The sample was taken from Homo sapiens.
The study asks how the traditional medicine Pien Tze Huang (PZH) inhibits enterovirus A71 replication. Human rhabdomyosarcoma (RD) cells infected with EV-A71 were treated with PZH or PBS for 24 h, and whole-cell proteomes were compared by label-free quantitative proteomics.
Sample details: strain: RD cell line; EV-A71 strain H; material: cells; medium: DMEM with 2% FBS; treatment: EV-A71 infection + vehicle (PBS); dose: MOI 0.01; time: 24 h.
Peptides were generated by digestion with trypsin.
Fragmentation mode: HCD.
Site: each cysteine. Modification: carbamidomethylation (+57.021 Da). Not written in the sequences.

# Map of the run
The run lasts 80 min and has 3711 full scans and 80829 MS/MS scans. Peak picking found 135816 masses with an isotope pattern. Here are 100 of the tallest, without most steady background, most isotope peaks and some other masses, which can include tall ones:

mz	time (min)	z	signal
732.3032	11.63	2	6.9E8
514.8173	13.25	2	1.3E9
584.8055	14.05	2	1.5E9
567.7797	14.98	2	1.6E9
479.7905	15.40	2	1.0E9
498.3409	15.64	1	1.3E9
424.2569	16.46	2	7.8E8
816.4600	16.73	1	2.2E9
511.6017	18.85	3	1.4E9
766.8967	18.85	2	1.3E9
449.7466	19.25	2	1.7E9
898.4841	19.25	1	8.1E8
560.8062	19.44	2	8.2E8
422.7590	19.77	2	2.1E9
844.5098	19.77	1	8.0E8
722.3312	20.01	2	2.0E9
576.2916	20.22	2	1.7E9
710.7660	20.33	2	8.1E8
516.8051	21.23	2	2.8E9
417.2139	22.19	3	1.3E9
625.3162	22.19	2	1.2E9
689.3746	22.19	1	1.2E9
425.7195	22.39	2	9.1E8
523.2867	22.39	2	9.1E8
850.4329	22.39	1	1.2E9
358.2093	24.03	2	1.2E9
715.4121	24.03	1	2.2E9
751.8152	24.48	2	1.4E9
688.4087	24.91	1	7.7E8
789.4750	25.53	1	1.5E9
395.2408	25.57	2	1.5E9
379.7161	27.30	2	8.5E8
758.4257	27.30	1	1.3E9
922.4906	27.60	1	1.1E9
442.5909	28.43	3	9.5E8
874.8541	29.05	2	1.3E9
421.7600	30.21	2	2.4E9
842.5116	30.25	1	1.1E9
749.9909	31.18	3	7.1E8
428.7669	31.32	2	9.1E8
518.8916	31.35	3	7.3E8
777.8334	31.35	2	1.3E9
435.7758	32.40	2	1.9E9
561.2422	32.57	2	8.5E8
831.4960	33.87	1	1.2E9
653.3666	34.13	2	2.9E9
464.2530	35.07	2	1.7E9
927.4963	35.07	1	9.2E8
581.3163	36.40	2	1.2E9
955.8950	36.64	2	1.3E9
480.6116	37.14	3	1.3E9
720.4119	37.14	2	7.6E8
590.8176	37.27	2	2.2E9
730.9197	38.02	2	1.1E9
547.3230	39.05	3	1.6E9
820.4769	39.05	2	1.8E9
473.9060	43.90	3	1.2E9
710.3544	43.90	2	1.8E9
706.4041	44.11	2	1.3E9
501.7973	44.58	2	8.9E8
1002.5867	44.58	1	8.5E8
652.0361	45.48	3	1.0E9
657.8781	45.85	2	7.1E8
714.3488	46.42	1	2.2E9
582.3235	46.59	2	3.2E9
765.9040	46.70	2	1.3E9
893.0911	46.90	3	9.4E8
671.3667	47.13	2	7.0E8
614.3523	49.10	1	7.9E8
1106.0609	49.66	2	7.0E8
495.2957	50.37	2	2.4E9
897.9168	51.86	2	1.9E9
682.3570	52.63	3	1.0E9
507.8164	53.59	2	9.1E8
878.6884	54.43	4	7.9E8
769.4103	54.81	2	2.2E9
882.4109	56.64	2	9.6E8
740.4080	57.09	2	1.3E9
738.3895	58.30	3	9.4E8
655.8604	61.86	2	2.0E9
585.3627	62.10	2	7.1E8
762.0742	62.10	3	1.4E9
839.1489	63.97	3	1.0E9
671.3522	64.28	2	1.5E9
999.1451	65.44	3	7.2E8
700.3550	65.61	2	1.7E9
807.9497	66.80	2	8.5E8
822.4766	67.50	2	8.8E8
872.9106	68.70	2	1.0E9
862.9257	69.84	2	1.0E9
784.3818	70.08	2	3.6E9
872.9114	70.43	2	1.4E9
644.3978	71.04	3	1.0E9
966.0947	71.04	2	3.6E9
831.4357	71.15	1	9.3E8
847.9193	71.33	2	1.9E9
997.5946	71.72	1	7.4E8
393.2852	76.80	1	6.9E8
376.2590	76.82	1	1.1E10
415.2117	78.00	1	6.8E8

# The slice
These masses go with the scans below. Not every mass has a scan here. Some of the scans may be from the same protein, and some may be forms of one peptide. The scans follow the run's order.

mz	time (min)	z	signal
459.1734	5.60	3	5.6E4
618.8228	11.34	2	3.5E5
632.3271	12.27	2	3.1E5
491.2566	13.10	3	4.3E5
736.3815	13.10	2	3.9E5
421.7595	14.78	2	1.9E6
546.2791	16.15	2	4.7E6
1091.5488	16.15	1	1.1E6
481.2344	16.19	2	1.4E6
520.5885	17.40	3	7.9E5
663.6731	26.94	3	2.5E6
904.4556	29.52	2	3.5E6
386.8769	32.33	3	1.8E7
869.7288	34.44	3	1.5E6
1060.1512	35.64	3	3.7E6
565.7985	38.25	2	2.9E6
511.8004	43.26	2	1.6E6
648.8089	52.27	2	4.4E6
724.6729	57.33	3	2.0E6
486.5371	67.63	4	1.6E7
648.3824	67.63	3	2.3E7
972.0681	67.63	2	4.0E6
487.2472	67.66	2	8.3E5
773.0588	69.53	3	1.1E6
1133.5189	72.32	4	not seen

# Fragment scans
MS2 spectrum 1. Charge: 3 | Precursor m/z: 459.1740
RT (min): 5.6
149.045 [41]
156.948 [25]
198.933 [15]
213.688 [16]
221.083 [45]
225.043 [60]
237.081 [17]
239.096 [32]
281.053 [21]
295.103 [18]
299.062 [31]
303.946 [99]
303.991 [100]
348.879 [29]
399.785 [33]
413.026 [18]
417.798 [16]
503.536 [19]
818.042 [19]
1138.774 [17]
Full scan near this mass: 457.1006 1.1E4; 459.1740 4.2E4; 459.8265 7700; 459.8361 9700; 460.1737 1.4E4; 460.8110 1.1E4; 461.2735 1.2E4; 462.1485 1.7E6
Peak identities: no ion series assigned
Match: unidentified

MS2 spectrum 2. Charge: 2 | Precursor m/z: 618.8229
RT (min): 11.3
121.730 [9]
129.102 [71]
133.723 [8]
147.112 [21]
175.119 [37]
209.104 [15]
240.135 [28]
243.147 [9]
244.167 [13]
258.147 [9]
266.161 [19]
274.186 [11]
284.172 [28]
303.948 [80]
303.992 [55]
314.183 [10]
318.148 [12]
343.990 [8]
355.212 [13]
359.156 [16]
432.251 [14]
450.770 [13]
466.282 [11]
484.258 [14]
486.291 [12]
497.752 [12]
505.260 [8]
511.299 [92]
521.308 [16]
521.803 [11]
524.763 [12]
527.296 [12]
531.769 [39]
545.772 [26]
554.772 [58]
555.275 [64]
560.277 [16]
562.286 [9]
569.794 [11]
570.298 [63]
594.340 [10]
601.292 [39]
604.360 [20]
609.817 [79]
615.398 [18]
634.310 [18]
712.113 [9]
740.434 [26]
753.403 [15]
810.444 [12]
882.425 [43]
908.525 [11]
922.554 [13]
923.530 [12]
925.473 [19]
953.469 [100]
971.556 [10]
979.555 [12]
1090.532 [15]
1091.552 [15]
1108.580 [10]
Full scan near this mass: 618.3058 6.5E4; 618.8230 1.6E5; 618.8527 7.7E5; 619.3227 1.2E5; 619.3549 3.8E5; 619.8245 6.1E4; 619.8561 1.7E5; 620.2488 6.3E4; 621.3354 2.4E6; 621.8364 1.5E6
Peak identities:
129.102	y1-H2O
147.112	y1
266.161	y2-H2O
284.172	y2
355.212	y3
484.258	y4
524.763	y9-H2O++
527.296	b5
545.772	b10++
562.286	y10++
609.817	prec-H2O++
753.403	b7
882.425	b8
925.473	a9
953.469	b9
1090.532	b10
Match: IGAREPEEAHK - near certain, 99%
Protein: Polynucleotide 5'-hydroxyl-kinase NOL9 (NOL9, Q5SY16)

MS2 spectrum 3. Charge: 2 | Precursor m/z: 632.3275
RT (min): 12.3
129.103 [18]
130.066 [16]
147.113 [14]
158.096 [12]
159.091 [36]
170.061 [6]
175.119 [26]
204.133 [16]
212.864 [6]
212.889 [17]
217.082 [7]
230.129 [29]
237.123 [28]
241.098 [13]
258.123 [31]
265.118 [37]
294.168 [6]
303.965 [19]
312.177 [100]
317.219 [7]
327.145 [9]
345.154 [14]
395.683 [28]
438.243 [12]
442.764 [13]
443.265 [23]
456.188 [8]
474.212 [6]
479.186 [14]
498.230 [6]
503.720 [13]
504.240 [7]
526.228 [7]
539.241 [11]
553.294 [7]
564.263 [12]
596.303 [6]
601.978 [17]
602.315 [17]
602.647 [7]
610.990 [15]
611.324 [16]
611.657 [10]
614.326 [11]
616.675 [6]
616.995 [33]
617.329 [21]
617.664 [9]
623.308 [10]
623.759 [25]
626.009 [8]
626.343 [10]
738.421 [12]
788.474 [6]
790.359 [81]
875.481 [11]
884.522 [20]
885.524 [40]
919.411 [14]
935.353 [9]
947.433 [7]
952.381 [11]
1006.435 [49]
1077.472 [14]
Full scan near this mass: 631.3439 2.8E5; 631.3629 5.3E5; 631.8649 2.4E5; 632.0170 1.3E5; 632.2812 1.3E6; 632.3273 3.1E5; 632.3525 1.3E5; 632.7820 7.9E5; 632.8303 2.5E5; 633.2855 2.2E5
Peak identities:
129.103	y1-H2O
147.113	y1
204.133	y2
317.219	y3
438.243	y8++
474.212	b9++
498.230	a5
526.228	b5
553.294	y10++
623.308	prec-H2O++
738.421	y7
875.481	y8
947.433	b9
Match: SATEHVQGHLGK - very likely, 90%
Protein: Beta-adrenergic receptor kinase 1 (GRK2, P25098)
Probable co-eluting peptide: WASEPEHDHR/2 at m/z 632.28, with y1 175.119, b2 258.123, y2 312.177, b3 345.154, y4 564.263, y6 790.359, b8 952.381, y8 1006.435, y9 1077.472

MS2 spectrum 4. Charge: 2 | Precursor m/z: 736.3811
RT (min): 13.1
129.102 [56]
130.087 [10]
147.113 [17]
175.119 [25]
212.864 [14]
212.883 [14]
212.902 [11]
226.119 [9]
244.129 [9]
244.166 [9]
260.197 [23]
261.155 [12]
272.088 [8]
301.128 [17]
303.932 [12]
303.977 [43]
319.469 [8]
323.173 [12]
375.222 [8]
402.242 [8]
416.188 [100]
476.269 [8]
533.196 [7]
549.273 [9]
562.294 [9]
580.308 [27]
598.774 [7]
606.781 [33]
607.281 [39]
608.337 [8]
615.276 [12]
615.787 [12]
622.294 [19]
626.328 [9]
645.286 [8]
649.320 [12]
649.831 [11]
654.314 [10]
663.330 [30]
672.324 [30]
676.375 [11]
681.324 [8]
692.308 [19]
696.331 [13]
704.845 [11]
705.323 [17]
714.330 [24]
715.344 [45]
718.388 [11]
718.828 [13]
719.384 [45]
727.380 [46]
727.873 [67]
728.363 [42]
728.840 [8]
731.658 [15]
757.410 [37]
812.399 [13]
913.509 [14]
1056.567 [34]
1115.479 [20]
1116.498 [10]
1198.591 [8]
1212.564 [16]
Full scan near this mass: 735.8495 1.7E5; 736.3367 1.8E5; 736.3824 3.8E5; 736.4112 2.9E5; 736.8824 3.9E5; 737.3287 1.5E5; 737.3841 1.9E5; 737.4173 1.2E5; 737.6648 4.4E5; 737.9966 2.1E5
Peak identities:
129.102	y1-H2O
130.087	y1-NH3
147.113	y1
260.197	y2
375.222	y3
416.188	b4
476.269	y4
549.273	b11++
606.781	b12++
607.281	b12++ isotope
649.320	y13-H2O++
654.314	b13-H2O++
663.330	b13++
715.344	b7
727.380	prec-H2O++
727.873	prec-NH3++
757.410	y7
812.399	b8
1056.567	y10
1212.564	b12
Match: RSGN(+0.98)GNKPPSTDLK - near certain, 98%
Protein: Ras-related protein Rab-13 (RAB13, P51153)

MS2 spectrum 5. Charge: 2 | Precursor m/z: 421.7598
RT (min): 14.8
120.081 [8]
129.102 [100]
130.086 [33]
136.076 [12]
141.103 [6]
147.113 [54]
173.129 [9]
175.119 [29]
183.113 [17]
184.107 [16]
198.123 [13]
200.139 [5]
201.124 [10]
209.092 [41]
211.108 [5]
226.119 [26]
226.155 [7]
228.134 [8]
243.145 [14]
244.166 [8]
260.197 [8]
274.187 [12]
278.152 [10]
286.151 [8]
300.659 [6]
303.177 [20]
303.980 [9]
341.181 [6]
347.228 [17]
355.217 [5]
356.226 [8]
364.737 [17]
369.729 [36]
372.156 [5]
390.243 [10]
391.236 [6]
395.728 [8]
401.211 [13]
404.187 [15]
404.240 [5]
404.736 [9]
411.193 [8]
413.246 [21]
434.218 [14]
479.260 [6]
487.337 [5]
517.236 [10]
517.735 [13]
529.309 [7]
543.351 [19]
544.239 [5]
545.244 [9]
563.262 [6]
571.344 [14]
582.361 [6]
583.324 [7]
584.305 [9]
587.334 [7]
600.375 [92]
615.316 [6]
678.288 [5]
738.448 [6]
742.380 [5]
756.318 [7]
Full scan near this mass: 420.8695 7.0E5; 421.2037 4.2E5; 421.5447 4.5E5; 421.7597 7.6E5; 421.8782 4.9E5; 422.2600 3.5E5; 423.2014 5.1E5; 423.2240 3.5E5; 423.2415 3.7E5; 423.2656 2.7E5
Peak identities:
129.102	y1-H2O
130.086	y1-NH3
147.113	y1
226.119	b2-NH3
243.145	b2
260.197	y2
341.181	internal GPVS
347.228	y3
356.226	y7-NH3++
364.737	y7++
413.246	prec-NH3++
479.260	b5-NH3
543.351	y5
582.361	y6-H2O
583.324	b6
600.375	y6
Match: NKGPVSIK - near certain, 99%
Protein: Splicing factor 3A subunit 1 (SF3A1, Q15459)

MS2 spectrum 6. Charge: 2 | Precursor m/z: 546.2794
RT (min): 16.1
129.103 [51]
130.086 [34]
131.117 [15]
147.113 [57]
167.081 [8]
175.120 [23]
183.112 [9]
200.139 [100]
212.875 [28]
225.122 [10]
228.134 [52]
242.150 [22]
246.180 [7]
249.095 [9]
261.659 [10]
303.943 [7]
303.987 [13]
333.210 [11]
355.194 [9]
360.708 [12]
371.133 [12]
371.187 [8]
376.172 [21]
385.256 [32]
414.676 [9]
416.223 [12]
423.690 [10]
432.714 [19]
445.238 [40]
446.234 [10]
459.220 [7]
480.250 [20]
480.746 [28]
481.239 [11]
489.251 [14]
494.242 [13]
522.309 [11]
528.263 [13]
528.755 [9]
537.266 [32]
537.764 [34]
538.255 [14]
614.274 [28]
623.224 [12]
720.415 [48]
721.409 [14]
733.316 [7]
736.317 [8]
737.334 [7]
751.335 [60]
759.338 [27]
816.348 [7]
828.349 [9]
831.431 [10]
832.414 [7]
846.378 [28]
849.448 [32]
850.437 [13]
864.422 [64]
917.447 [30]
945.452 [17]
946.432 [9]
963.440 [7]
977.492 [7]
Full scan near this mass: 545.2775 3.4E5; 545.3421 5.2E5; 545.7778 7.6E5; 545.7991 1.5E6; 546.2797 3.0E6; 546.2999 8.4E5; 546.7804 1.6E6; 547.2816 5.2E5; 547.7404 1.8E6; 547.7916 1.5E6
Peak identities:
129.103	y1-H2O
130.086	y1-NH3
147.113	y1
200.139	a2
228.134	b2
246.180	y2
333.210	y3
376.172	y7++
414.676	b8-H2O++
423.690	b8++
432.714	y8++
480.250	y9-H2O++
480.746	y9-NH3++
489.251	y9++
537.266	prec-H2O++
537.764	prec-NH3++
614.274	y6
733.316	y7-H2O
751.335	y7
759.338	b7
828.349	b8-H2O
846.378	b8
864.422	y8
917.447	a9
945.452	b9
977.492	y9
Match: NIIHGSDSVK, carrying a sodium ion in place of a proton (+21.982 Da) at an undetermined site - very likely, 90%
Protein: Nucleoside diphosphate kinase B (NME2, P22392) (or a close relative)

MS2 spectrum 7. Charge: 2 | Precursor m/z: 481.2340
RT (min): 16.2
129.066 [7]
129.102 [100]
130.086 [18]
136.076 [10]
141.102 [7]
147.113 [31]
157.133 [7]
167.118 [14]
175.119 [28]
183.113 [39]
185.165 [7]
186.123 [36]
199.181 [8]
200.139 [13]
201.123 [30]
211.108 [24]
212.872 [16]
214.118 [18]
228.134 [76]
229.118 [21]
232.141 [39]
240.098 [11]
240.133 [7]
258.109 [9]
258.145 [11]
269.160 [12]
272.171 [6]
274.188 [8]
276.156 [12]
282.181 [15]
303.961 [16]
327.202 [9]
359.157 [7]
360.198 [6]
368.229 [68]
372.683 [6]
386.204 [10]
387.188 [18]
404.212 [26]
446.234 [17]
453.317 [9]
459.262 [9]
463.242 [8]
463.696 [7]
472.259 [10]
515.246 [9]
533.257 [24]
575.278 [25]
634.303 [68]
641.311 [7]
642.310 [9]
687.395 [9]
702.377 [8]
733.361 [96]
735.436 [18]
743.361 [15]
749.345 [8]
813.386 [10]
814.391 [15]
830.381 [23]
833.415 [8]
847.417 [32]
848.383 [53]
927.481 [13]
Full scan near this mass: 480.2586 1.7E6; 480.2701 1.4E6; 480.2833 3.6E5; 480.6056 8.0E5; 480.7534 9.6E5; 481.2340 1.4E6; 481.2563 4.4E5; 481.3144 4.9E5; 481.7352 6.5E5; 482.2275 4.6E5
Peak identities:
129.102	y1-H2O
130.086	y1-NH3
147.113	y1
183.113	b2-H2O
201.123	b2
258.145	y2-H2O
276.156	y2
386.204	y3-H2O
387.188	b4
404.212	y3
575.278	y5
848.383	y8
Match: LSDANGQEK - near certain, 99%
Protein: Methylcytosine dioxygenase TET2 (TET2, Q6N021)

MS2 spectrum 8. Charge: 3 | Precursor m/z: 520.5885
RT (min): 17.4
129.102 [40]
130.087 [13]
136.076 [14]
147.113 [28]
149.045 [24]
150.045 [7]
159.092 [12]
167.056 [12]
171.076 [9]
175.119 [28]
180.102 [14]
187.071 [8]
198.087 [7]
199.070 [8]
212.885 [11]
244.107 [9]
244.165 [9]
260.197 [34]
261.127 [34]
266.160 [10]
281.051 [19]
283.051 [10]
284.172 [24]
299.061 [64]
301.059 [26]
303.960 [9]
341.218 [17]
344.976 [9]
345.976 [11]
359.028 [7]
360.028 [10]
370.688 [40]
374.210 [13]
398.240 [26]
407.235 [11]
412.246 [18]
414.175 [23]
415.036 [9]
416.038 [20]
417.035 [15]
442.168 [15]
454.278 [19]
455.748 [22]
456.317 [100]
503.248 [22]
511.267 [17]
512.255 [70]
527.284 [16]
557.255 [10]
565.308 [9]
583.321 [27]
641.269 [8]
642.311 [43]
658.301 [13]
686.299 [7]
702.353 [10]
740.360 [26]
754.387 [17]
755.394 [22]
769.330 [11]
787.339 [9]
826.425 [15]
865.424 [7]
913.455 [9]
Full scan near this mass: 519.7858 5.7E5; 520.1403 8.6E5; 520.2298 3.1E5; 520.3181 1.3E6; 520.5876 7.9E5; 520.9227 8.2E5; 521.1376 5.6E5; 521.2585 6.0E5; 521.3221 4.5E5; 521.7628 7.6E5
Peak identities:
129.102	y1-H2O
130.087	y1-NH3
147.113	y1
180.102	b3++
244.165	y2
341.218	y3
398.240	y4
527.284	y5
557.255	b5-H2O
642.311	y6
686.299	b6-H2O
755.394	y7
Match: ETKSEETLDEGPPK - near certain, 99%
Protein: Peptidyl-prolyl cis-trans isomerase FKBP3 (FKBP3, Q00688)

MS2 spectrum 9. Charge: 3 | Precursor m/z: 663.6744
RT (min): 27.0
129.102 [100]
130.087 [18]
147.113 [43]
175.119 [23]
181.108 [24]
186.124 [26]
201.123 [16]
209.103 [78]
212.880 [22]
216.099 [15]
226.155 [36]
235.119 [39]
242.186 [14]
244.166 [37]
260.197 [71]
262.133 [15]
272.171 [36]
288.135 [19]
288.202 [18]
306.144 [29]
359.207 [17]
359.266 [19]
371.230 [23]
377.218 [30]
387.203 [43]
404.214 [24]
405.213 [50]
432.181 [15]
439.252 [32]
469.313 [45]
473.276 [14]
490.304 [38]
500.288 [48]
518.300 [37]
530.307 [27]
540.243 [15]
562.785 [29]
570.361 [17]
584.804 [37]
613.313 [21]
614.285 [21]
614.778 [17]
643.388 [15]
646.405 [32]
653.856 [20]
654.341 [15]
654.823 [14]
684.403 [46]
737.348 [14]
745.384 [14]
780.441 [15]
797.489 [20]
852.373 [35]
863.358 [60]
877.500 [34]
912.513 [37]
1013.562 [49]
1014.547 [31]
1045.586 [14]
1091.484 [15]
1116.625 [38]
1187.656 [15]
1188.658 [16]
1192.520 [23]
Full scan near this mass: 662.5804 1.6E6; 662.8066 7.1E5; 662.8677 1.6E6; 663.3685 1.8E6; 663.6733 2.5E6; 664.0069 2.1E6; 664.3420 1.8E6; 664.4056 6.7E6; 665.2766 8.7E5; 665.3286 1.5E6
Peak identities:
129.102	y1-H2O
130.087	y1-NH3
147.113	y1
186.124	b2
226.155	y2-H2O
244.166	y2
432.181	b8++
469.313	y4
570.361	y5
684.403	y6
797.489	y7
863.358	b8
912.513	y8
1013.562	y9
1192.520	b11
Match: GKSESQMDITDINTPKPK - near certain, 99%
Protein: Neprilysin (MME, P08473)
Probable co-eluting peptide: HAASTVQILGAEK/2 at m/z 662.87, with b2 209.103, y4 404.214, y10 1045.586, y11 1116.625, y12 1187.656

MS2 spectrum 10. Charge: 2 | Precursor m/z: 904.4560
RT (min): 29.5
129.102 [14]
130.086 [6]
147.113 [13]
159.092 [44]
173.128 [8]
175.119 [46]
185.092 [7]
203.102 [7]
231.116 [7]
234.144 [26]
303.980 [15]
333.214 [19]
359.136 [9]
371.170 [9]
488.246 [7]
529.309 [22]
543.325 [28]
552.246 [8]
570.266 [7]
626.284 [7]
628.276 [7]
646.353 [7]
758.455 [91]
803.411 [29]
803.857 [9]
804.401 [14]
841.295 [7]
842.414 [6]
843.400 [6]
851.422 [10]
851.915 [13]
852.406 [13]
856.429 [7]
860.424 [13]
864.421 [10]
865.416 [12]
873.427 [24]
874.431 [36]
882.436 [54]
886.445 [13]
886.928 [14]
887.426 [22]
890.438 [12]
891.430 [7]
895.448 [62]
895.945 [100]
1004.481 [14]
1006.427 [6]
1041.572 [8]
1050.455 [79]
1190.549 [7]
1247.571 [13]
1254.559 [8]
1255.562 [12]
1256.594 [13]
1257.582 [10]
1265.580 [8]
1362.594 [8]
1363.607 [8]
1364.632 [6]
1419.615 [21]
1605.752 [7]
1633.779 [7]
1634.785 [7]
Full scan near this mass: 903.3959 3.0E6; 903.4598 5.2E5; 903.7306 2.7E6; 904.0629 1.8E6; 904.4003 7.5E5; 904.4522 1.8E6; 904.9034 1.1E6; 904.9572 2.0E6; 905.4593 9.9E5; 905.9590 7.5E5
Peak identities:
175.119	y1
231.116	b2
543.325	y5
552.246	b5
758.455	y7
895.448	prec-H2O++
895.945	prec-NH3++
1041.572	y10
1050.455	b10
1247.571	b12-H2O
1265.580	b12
1633.779	b16
1634.785	b16 isotope
Match: VMLGETNPADSKPGTIR with a sodium ion in place of a proton (+21.982 Da); the site is not settled - long shot, 35%
Protein: Nucleoside diphosphate kinase B (NME2, P22392) (or a close relative), if the peptide is right

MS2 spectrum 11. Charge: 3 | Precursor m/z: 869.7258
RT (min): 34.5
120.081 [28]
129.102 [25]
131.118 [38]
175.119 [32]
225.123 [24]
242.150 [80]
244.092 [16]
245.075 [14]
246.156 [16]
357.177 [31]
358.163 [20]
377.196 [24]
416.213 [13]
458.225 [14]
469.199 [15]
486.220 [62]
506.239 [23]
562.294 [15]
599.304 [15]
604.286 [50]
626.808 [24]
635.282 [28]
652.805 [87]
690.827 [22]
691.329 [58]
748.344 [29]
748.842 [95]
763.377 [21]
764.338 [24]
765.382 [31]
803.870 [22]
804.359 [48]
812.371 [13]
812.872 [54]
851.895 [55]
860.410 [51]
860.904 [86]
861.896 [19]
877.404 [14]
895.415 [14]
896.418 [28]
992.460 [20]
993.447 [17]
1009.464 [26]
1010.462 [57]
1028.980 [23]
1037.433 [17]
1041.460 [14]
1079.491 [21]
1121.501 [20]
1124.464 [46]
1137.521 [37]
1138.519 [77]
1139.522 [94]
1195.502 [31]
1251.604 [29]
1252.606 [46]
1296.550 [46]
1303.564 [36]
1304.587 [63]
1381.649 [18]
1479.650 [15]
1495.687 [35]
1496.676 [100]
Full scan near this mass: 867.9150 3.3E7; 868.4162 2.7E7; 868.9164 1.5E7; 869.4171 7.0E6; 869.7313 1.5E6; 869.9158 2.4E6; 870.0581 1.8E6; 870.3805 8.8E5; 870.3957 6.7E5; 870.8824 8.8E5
Peak identities:
120.081	b2-H2O++
129.102	y1-H2O
604.286	y11++
652.805	y12++
812.371	y15++
992.460	y8
1041.460	b10
1079.491	y9
1303.564	b12
1304.587	y12
Match: KQYDAYGSAGFDPGASGSQHSYWK - very likely, 90%
Protein: DnaJ homolog subfamily A member 3, mitochondrial (DNAJA3, Q96EY1)

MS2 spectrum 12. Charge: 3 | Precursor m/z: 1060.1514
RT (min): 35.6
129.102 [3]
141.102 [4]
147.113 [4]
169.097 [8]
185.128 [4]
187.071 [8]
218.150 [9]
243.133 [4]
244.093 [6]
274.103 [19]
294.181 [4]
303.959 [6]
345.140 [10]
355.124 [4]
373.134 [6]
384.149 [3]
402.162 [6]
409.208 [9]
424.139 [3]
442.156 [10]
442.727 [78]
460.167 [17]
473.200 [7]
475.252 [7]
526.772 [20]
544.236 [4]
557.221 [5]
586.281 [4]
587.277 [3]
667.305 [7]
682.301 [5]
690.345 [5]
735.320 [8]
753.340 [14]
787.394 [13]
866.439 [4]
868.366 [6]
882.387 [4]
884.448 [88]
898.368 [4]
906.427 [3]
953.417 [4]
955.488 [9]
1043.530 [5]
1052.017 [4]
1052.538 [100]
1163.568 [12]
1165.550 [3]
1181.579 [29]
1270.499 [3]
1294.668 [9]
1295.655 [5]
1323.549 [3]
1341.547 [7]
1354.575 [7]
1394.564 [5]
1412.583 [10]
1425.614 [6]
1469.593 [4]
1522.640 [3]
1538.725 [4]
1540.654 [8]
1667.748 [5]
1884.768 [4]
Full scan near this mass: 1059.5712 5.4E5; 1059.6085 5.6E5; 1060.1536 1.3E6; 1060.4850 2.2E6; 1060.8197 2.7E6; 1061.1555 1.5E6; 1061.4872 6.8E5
Peak identities:
129.102	y1-H2O
141.102	internal PA-CO
147.113	y1
169.097	internal PA
185.128	internal AI
187.071	b2
218.150	y2
243.133	internal IE
244.093	b3
274.103	internal GES
294.181	internal PPV
345.140	a4
355.124	b4-H2O
373.134	b4
409.208	internal PPVN(+0.98)
442.156	b5-H2O
442.727	y9++
460.167	b5
475.252	y5
526.772	y11++
557.221	b6
586.281	y6-NH3
690.345	y7
753.340	b8
787.394	y8
866.439	y9-H2O
868.366	b9
884.448	y9
955.488	y10
1052.538	y11
1163.568	y12-H2O
1181.579	y12
1270.499	b13
1294.668	y13
1341.547	b14
1394.564	b15-H2O
1412.583	b15
1469.593	b16
1522.640	b17-H2O
1540.654	b17
1884.768	b21
Match: GEGESPPVN(+0.98)GTDEAAGATGDAIEPAPPSQGAEAK - near certain, 98%
Protein: MARCKS-related protein (MARCKSL1, P49006)

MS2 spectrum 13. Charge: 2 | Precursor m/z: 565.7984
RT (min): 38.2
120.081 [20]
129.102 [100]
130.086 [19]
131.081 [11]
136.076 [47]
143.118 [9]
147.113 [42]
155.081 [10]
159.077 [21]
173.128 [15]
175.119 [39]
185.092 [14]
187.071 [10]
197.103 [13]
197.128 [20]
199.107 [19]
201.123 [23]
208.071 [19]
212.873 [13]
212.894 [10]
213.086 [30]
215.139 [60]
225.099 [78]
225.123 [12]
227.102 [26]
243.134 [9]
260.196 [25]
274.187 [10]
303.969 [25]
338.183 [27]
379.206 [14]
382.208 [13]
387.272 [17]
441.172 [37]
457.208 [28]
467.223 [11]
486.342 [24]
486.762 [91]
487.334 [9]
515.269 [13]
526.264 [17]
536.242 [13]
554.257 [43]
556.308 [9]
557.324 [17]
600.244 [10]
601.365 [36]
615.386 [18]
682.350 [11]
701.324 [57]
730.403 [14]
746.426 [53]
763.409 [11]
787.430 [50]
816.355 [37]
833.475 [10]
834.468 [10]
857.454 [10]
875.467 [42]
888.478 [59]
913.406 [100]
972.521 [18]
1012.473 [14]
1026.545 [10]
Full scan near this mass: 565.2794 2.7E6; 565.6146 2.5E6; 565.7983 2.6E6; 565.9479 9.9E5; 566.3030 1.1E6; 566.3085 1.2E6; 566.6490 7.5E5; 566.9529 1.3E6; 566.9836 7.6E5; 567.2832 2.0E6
Peak identities:
129.102	y1-H2O
130.086	y1-NH3
131.081	a2
147.113	y1
159.077	b2
260.196	y2
486.762	y8++
515.269	y9++
600.244	internal PEMQN
615.386	y5
746.426	y6
857.454	y7-H2O
875.467	y7
972.521	y8
Match: TGPEMQNILK - near certain, 99%
Protein: Multiple inositol polyphosphate phosphatase 1 (MINPP1, Q9UNW1)

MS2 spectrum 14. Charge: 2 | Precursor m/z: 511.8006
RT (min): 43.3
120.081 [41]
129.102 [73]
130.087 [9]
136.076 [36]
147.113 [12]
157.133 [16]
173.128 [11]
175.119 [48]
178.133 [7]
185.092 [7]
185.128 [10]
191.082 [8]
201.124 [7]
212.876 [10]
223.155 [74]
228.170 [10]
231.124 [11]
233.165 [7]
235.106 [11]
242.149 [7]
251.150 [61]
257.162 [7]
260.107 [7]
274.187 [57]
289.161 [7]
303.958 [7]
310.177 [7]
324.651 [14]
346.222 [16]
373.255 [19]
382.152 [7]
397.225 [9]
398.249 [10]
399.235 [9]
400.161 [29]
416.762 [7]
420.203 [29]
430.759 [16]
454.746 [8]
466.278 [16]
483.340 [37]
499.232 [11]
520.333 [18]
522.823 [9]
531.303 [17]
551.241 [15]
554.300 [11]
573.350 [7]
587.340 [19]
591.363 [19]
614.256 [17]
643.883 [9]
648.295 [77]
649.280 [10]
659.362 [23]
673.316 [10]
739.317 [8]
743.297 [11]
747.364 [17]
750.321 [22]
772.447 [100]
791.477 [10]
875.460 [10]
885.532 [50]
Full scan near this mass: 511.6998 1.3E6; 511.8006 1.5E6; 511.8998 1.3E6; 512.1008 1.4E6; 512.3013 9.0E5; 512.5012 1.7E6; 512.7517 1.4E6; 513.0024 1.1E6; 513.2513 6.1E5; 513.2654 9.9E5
Peak identities:
175.119	y1
223.155	a2
251.150	b2
346.222	b3-H2O
531.303	y4
659.362	y5
772.447	y6
885.532	y7
Match: HLLQGWLR - near certain, 99%
Protein: Condensin complex subunit 3 (NCAPG, Q9BPX3)

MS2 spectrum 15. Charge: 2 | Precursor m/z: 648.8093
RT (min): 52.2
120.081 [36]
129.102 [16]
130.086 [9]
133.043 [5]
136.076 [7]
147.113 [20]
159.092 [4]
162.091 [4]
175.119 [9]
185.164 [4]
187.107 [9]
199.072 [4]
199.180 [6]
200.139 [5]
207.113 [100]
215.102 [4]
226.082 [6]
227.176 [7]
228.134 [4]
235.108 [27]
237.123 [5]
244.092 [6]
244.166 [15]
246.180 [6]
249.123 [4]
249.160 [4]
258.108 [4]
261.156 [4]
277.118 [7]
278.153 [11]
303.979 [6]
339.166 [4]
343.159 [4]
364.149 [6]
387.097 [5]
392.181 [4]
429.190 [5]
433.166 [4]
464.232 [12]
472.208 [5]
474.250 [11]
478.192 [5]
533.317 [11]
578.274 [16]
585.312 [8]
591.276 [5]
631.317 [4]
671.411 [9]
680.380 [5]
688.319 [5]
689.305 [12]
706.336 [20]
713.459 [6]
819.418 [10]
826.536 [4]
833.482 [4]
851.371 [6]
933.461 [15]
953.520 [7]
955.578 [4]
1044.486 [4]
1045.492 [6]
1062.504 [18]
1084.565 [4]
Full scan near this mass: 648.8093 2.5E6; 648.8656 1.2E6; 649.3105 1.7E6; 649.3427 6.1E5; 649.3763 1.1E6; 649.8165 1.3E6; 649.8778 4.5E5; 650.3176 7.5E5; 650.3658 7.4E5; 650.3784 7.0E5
Peak identities:
120.081	imm. F
129.102	y1-H2O
130.086	y1-NH3
147.113	y1
159.092	imm. W
200.139	internal NI-CO
207.113	a2
226.082	internal EN-H2O
228.134	internal NI
235.108	b2
244.092	internal EN
249.123	internal FE-CO
277.118	internal FE
278.153	y2
364.149	b3
429.190	internal QNW
464.232	y3
478.192	b4
578.274	y4
591.276	b5
689.305	y5-NH3
706.336	y5
819.418	y6
933.461	y7
1044.486	y8-H2O
1062.504	y8
Match: SFENIQNWMK - near certain, 99%
Protein: Ras-related protein Rab-13 (RAB13, P51153)

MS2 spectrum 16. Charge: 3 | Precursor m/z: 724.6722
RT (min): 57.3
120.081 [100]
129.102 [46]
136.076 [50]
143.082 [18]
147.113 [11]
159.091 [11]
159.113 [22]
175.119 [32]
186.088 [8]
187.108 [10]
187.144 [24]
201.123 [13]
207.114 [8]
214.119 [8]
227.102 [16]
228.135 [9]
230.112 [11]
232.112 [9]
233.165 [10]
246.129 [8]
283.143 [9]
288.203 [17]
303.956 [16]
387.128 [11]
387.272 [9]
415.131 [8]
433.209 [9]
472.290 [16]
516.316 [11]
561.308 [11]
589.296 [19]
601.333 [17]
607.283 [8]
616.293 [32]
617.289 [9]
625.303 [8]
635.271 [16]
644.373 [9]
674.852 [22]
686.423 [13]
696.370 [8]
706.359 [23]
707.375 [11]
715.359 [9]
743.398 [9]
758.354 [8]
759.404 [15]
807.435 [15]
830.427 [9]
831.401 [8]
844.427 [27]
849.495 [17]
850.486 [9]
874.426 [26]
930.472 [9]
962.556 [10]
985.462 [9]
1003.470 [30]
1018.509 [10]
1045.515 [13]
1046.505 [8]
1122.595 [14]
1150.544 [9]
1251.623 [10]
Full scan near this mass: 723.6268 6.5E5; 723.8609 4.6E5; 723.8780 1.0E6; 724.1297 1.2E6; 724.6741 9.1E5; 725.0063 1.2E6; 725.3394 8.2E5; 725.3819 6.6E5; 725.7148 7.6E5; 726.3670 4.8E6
Peak identities:
120.081	imm. F
159.113	a2
175.119	y1
187.108	b2
288.203	y2
387.272	y3
516.316	y4
617.289	y10-H2O++
644.373	y5
759.404	y6
874.426	y7
985.462	y8-H2O
1003.470	y8
1150.544	y9
Match: SVTQMVMGSTFEDDQEVIR - near certain, 99%
Protein: Cytochrome P450 20A1 (CYP20A1, Q6UW02)

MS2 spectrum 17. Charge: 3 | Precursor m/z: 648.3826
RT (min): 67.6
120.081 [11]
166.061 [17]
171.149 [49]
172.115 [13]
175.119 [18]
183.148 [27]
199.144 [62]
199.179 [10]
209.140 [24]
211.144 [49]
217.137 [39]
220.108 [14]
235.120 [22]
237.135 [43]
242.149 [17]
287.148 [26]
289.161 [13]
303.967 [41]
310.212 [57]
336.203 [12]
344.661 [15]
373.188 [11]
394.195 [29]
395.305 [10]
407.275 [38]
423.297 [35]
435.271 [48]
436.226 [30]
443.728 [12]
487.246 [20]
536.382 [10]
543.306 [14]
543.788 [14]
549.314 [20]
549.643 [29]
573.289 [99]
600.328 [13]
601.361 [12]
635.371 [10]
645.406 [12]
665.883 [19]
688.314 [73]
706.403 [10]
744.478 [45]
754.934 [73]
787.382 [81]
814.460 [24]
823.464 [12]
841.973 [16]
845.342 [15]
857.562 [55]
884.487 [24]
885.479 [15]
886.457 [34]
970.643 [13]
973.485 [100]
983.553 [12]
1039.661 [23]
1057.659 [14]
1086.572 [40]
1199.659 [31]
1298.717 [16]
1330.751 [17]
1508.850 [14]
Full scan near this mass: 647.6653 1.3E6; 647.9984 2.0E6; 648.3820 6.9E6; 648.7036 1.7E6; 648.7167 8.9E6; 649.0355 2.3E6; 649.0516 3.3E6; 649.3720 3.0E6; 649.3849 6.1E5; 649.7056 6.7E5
Peak identities:
120.081	imm. F
171.149	a2
175.119	y1
183.148	internal PL-CO
199.144	b2
209.140	internal VH-CO
211.144	internal PL
235.120	internal HP
237.135	internal VH
287.148	y4++
289.161	y2
310.212	internal PLV
336.203	internal VVH
344.661	y5++
394.195	y6++
407.275	a4
423.297	internal PLVL
435.271	b4
436.226	y3
443.728	y7++
487.246	y8++
536.382	internal PLVLL
543.788	y9++
549.314	y14+++
549.643	y14+++ isotope
573.289	y4
600.328	y10++
645.406	b6
688.314	y5
706.403	y12++
744.478	b7
754.934	y13++
787.382	y6
814.460	y14-H2O++
823.464	y14++
857.562	b8
886.457	y7
970.643	b9
973.485	y8
1039.661	b10-H2O
1086.572	y9
1199.659	y10
1298.717	y11
1508.850	y13
Match: VVVHPLVLLSVVDHFNR - near certain, 99%
Protein: 26S proteasome non-ATPase regulatory subunit 7 (PSMD7, P51665)

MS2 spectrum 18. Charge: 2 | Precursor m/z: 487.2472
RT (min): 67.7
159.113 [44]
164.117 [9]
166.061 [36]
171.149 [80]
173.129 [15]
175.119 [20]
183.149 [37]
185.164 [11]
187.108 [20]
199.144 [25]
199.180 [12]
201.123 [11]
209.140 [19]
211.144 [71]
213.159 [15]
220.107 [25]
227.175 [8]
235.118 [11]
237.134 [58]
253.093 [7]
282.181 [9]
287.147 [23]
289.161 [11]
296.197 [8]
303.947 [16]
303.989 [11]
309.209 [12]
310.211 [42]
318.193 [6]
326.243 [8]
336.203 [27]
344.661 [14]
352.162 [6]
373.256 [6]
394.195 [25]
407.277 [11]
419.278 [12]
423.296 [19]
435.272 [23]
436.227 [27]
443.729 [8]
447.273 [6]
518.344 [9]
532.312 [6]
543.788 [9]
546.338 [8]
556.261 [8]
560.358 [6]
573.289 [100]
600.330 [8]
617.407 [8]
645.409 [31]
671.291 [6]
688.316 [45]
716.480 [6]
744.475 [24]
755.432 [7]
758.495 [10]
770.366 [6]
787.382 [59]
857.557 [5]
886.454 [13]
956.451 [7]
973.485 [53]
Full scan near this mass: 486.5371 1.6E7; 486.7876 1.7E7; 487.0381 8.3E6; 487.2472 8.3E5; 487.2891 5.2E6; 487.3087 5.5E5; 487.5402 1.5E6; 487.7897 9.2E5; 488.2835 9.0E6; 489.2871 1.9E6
Relative to scan 17, the neutral mass is about 969.65 Da lighter. The peaks in common include that scan's y4, y4++, y5, y5++, y6, y6++, y7 and y7++.
Peak identities:
159.113	a2
175.119	y1
187.108	b2
287.147	y4++
289.161	y2
344.661	y5++
352.162	internal VDH
394.195	y6++
436.227	y3
443.729	y7++
556.261	y4-NH3
573.289	y4
671.291	y5-NH3
688.316	y5
787.382	y6
886.454	y7
973.485	prec
Match: SVVDHFNR - near certain, 99%
Protein: 26S proteasome non-ATPase regulatory subunit 7 (PSMD7, P51665)

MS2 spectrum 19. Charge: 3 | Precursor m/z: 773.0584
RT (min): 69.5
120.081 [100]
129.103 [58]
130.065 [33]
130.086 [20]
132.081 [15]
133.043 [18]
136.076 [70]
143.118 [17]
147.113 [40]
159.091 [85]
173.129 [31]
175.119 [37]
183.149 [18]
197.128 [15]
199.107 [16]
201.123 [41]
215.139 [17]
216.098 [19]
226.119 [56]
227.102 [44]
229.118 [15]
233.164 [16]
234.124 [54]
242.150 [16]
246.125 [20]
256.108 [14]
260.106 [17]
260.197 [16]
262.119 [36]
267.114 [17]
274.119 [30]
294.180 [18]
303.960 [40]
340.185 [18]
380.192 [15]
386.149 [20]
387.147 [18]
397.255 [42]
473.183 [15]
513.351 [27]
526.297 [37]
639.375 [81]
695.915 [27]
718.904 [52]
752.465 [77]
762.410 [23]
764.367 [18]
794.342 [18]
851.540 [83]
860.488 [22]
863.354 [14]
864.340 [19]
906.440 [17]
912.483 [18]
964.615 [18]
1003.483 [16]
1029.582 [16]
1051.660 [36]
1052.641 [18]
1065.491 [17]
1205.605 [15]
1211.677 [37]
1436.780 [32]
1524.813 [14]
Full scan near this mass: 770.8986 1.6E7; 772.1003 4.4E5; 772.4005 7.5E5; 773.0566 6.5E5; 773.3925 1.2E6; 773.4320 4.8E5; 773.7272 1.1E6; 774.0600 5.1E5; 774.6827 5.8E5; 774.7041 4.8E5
Peak identities:
120.081	imm. F
129.103	y1-H2O
130.086	y1-NH3
133.043	imm. C(cam)
147.113	y1
159.091	imm. W
173.129	internal SI-CO
201.123	internal SI
226.119	internal PQ
234.124	internal NF-CO
246.125	a2
256.108	b2-H2O
260.106	internal MQ
260.197	y2
262.119	internal NF
274.119	b2
380.192	internal LEH
386.149	internal PQC
387.147	b3-H2O
397.255	y3
473.183	internal SPQC
526.297	y4
639.375	y5
718.904	y12++
752.465	y6
762.410	y13++
794.342	b6
851.540	y7
863.354	b7-H2O
864.340	b7-NH3
964.615	y8
1051.660	y9
1211.677	y10
1436.780	y12
Match: WSMQNFSPQCSIVLLEHLK - near certain, 99%
Protein: Polynucleotide 5'-hydroxyl-kinase NOL9 (NOL9, Q5SY16)

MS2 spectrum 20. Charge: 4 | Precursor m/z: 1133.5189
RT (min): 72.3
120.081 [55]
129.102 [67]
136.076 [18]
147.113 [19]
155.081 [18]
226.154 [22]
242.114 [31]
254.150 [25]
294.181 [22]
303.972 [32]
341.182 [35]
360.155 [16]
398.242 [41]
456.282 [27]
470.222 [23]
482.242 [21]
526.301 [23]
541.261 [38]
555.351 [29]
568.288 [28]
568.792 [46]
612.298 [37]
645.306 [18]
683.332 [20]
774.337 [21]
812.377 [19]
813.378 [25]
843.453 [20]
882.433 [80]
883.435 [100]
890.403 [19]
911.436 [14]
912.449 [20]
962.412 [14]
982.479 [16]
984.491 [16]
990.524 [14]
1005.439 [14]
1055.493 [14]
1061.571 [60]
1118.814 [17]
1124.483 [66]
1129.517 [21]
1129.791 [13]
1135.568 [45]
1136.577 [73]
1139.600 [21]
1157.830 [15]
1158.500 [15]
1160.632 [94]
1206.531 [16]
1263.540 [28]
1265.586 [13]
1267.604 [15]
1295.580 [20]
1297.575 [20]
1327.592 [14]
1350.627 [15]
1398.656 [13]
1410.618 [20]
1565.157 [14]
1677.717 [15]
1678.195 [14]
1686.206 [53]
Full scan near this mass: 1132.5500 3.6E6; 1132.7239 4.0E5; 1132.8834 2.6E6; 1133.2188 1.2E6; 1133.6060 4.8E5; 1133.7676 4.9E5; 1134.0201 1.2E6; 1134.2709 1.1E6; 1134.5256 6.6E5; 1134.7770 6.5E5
Peak identities:
120.081	imm. F
129.102	y1-H2O
136.076	imm. Y
147.113	y1
294.181	y2
360.155	internal PFD
456.282	b4
482.242	y4
555.351	b5
645.306	y5
774.337	y12++
843.453	b8
882.433	b16++
890.403	y7
990.524	b9
1061.571	b10
1124.483	y27+++
1160.632	b11
1295.580	y10
1350.627	b34+++
1410.618	y11
1677.717	y27-NH3++
1686.206	y27++
Match: KVLDVSNSFAVPFDEDDKDDSVWFLDHDYLENMYGMFK - very likely, 90%
Protein: 26S proteasome non-ATPase regulatory subunit 7 (PSMD7, P51665)

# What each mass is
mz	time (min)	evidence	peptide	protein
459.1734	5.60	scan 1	unlabelled	-
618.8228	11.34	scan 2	IGAREPEEAHK	NOL9
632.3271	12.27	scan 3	SATEHVQGHLGK	GRK2
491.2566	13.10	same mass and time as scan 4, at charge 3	RSGN(+0.98)GNKPPSTDLK	RAB13
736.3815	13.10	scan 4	RSGN(+0.98)GNKPPSTDLK	RAB13
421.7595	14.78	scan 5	NKGPVSIK	SF3A1
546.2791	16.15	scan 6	NIIHGSDSVK with a sodium ion in place of a proton (+21.982 Da); the site is not settled	NME2 (or a close relative)
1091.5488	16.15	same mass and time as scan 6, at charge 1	NIIHGSDSVK with a sodium ion in place of a proton (+21.982 Da); the site is not settled	NME2 (or a close relative)
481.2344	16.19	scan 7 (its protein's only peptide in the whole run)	LSDANGQEK	TET2 (rests on one peptide)
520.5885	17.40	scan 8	ETKSEETLDEGPPK	FKBP3
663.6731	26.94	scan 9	GKSESQMDITDINTPKPK	MME
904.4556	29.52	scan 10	VMLGETNPADSKPGTIR and a sodium ion in place of a proton (+21.982 Da), position not fixed by the fragments (only a guess)	NME2 (or a close relative), if the peptide is right
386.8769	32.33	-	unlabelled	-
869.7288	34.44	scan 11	KQYDAYGSAGFDPGASGSQHSYWK	DNAJA3
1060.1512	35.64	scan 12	GEGESPPVN(+0.98)GTDEAAGATGDAIEPAPPSQGAEAK	MARCKSL1
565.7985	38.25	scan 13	TGPEMQNILK	MINPP1
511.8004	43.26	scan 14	HLLQGWLR	NCAPG
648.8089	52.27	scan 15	SFENIQNWMK	RAB13
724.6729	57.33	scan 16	SVTQMVMGSTFEDDQEVIR	CYP20A1
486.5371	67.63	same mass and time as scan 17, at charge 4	VVVHPLVLLSVVDHFNR	PSMD7
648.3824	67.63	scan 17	VVVHPLVLLSVVDHFNR	PSMD7
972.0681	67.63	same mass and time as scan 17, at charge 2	VVVHPLVLLSVVDHFNR	PSMD7
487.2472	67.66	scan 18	SVVDHFNR	PSMD7
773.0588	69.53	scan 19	WSMQNFSPQCSIVLLEHLK	NOL9
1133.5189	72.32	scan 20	KVLDVSNSFAVPFDEDDKDDSVWFLDHDYLENMYGMFK	PSMD7

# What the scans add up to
- Scans 2 and 19: 2 peptides of Polynucleotide 5'-hydroxyl-kinase NOL9 (NOL9, Q5SY16). These scans cover residues 210-228 and 678-688 of its 702 residues.
- Scans 4 and 15: 2 peptides of Ras-related protein Rab-13 (RAB13, P51153). These scans cover residues 95-104 and 177-190 of its 203 residues.
- Scans 17, 18 and 20: 3 peptides of 26S proteasome non-ATPase regulatory subunit 7 (PSMD7, P51665). These scans cover residues 9-25 and 46-83 of its 324 residues.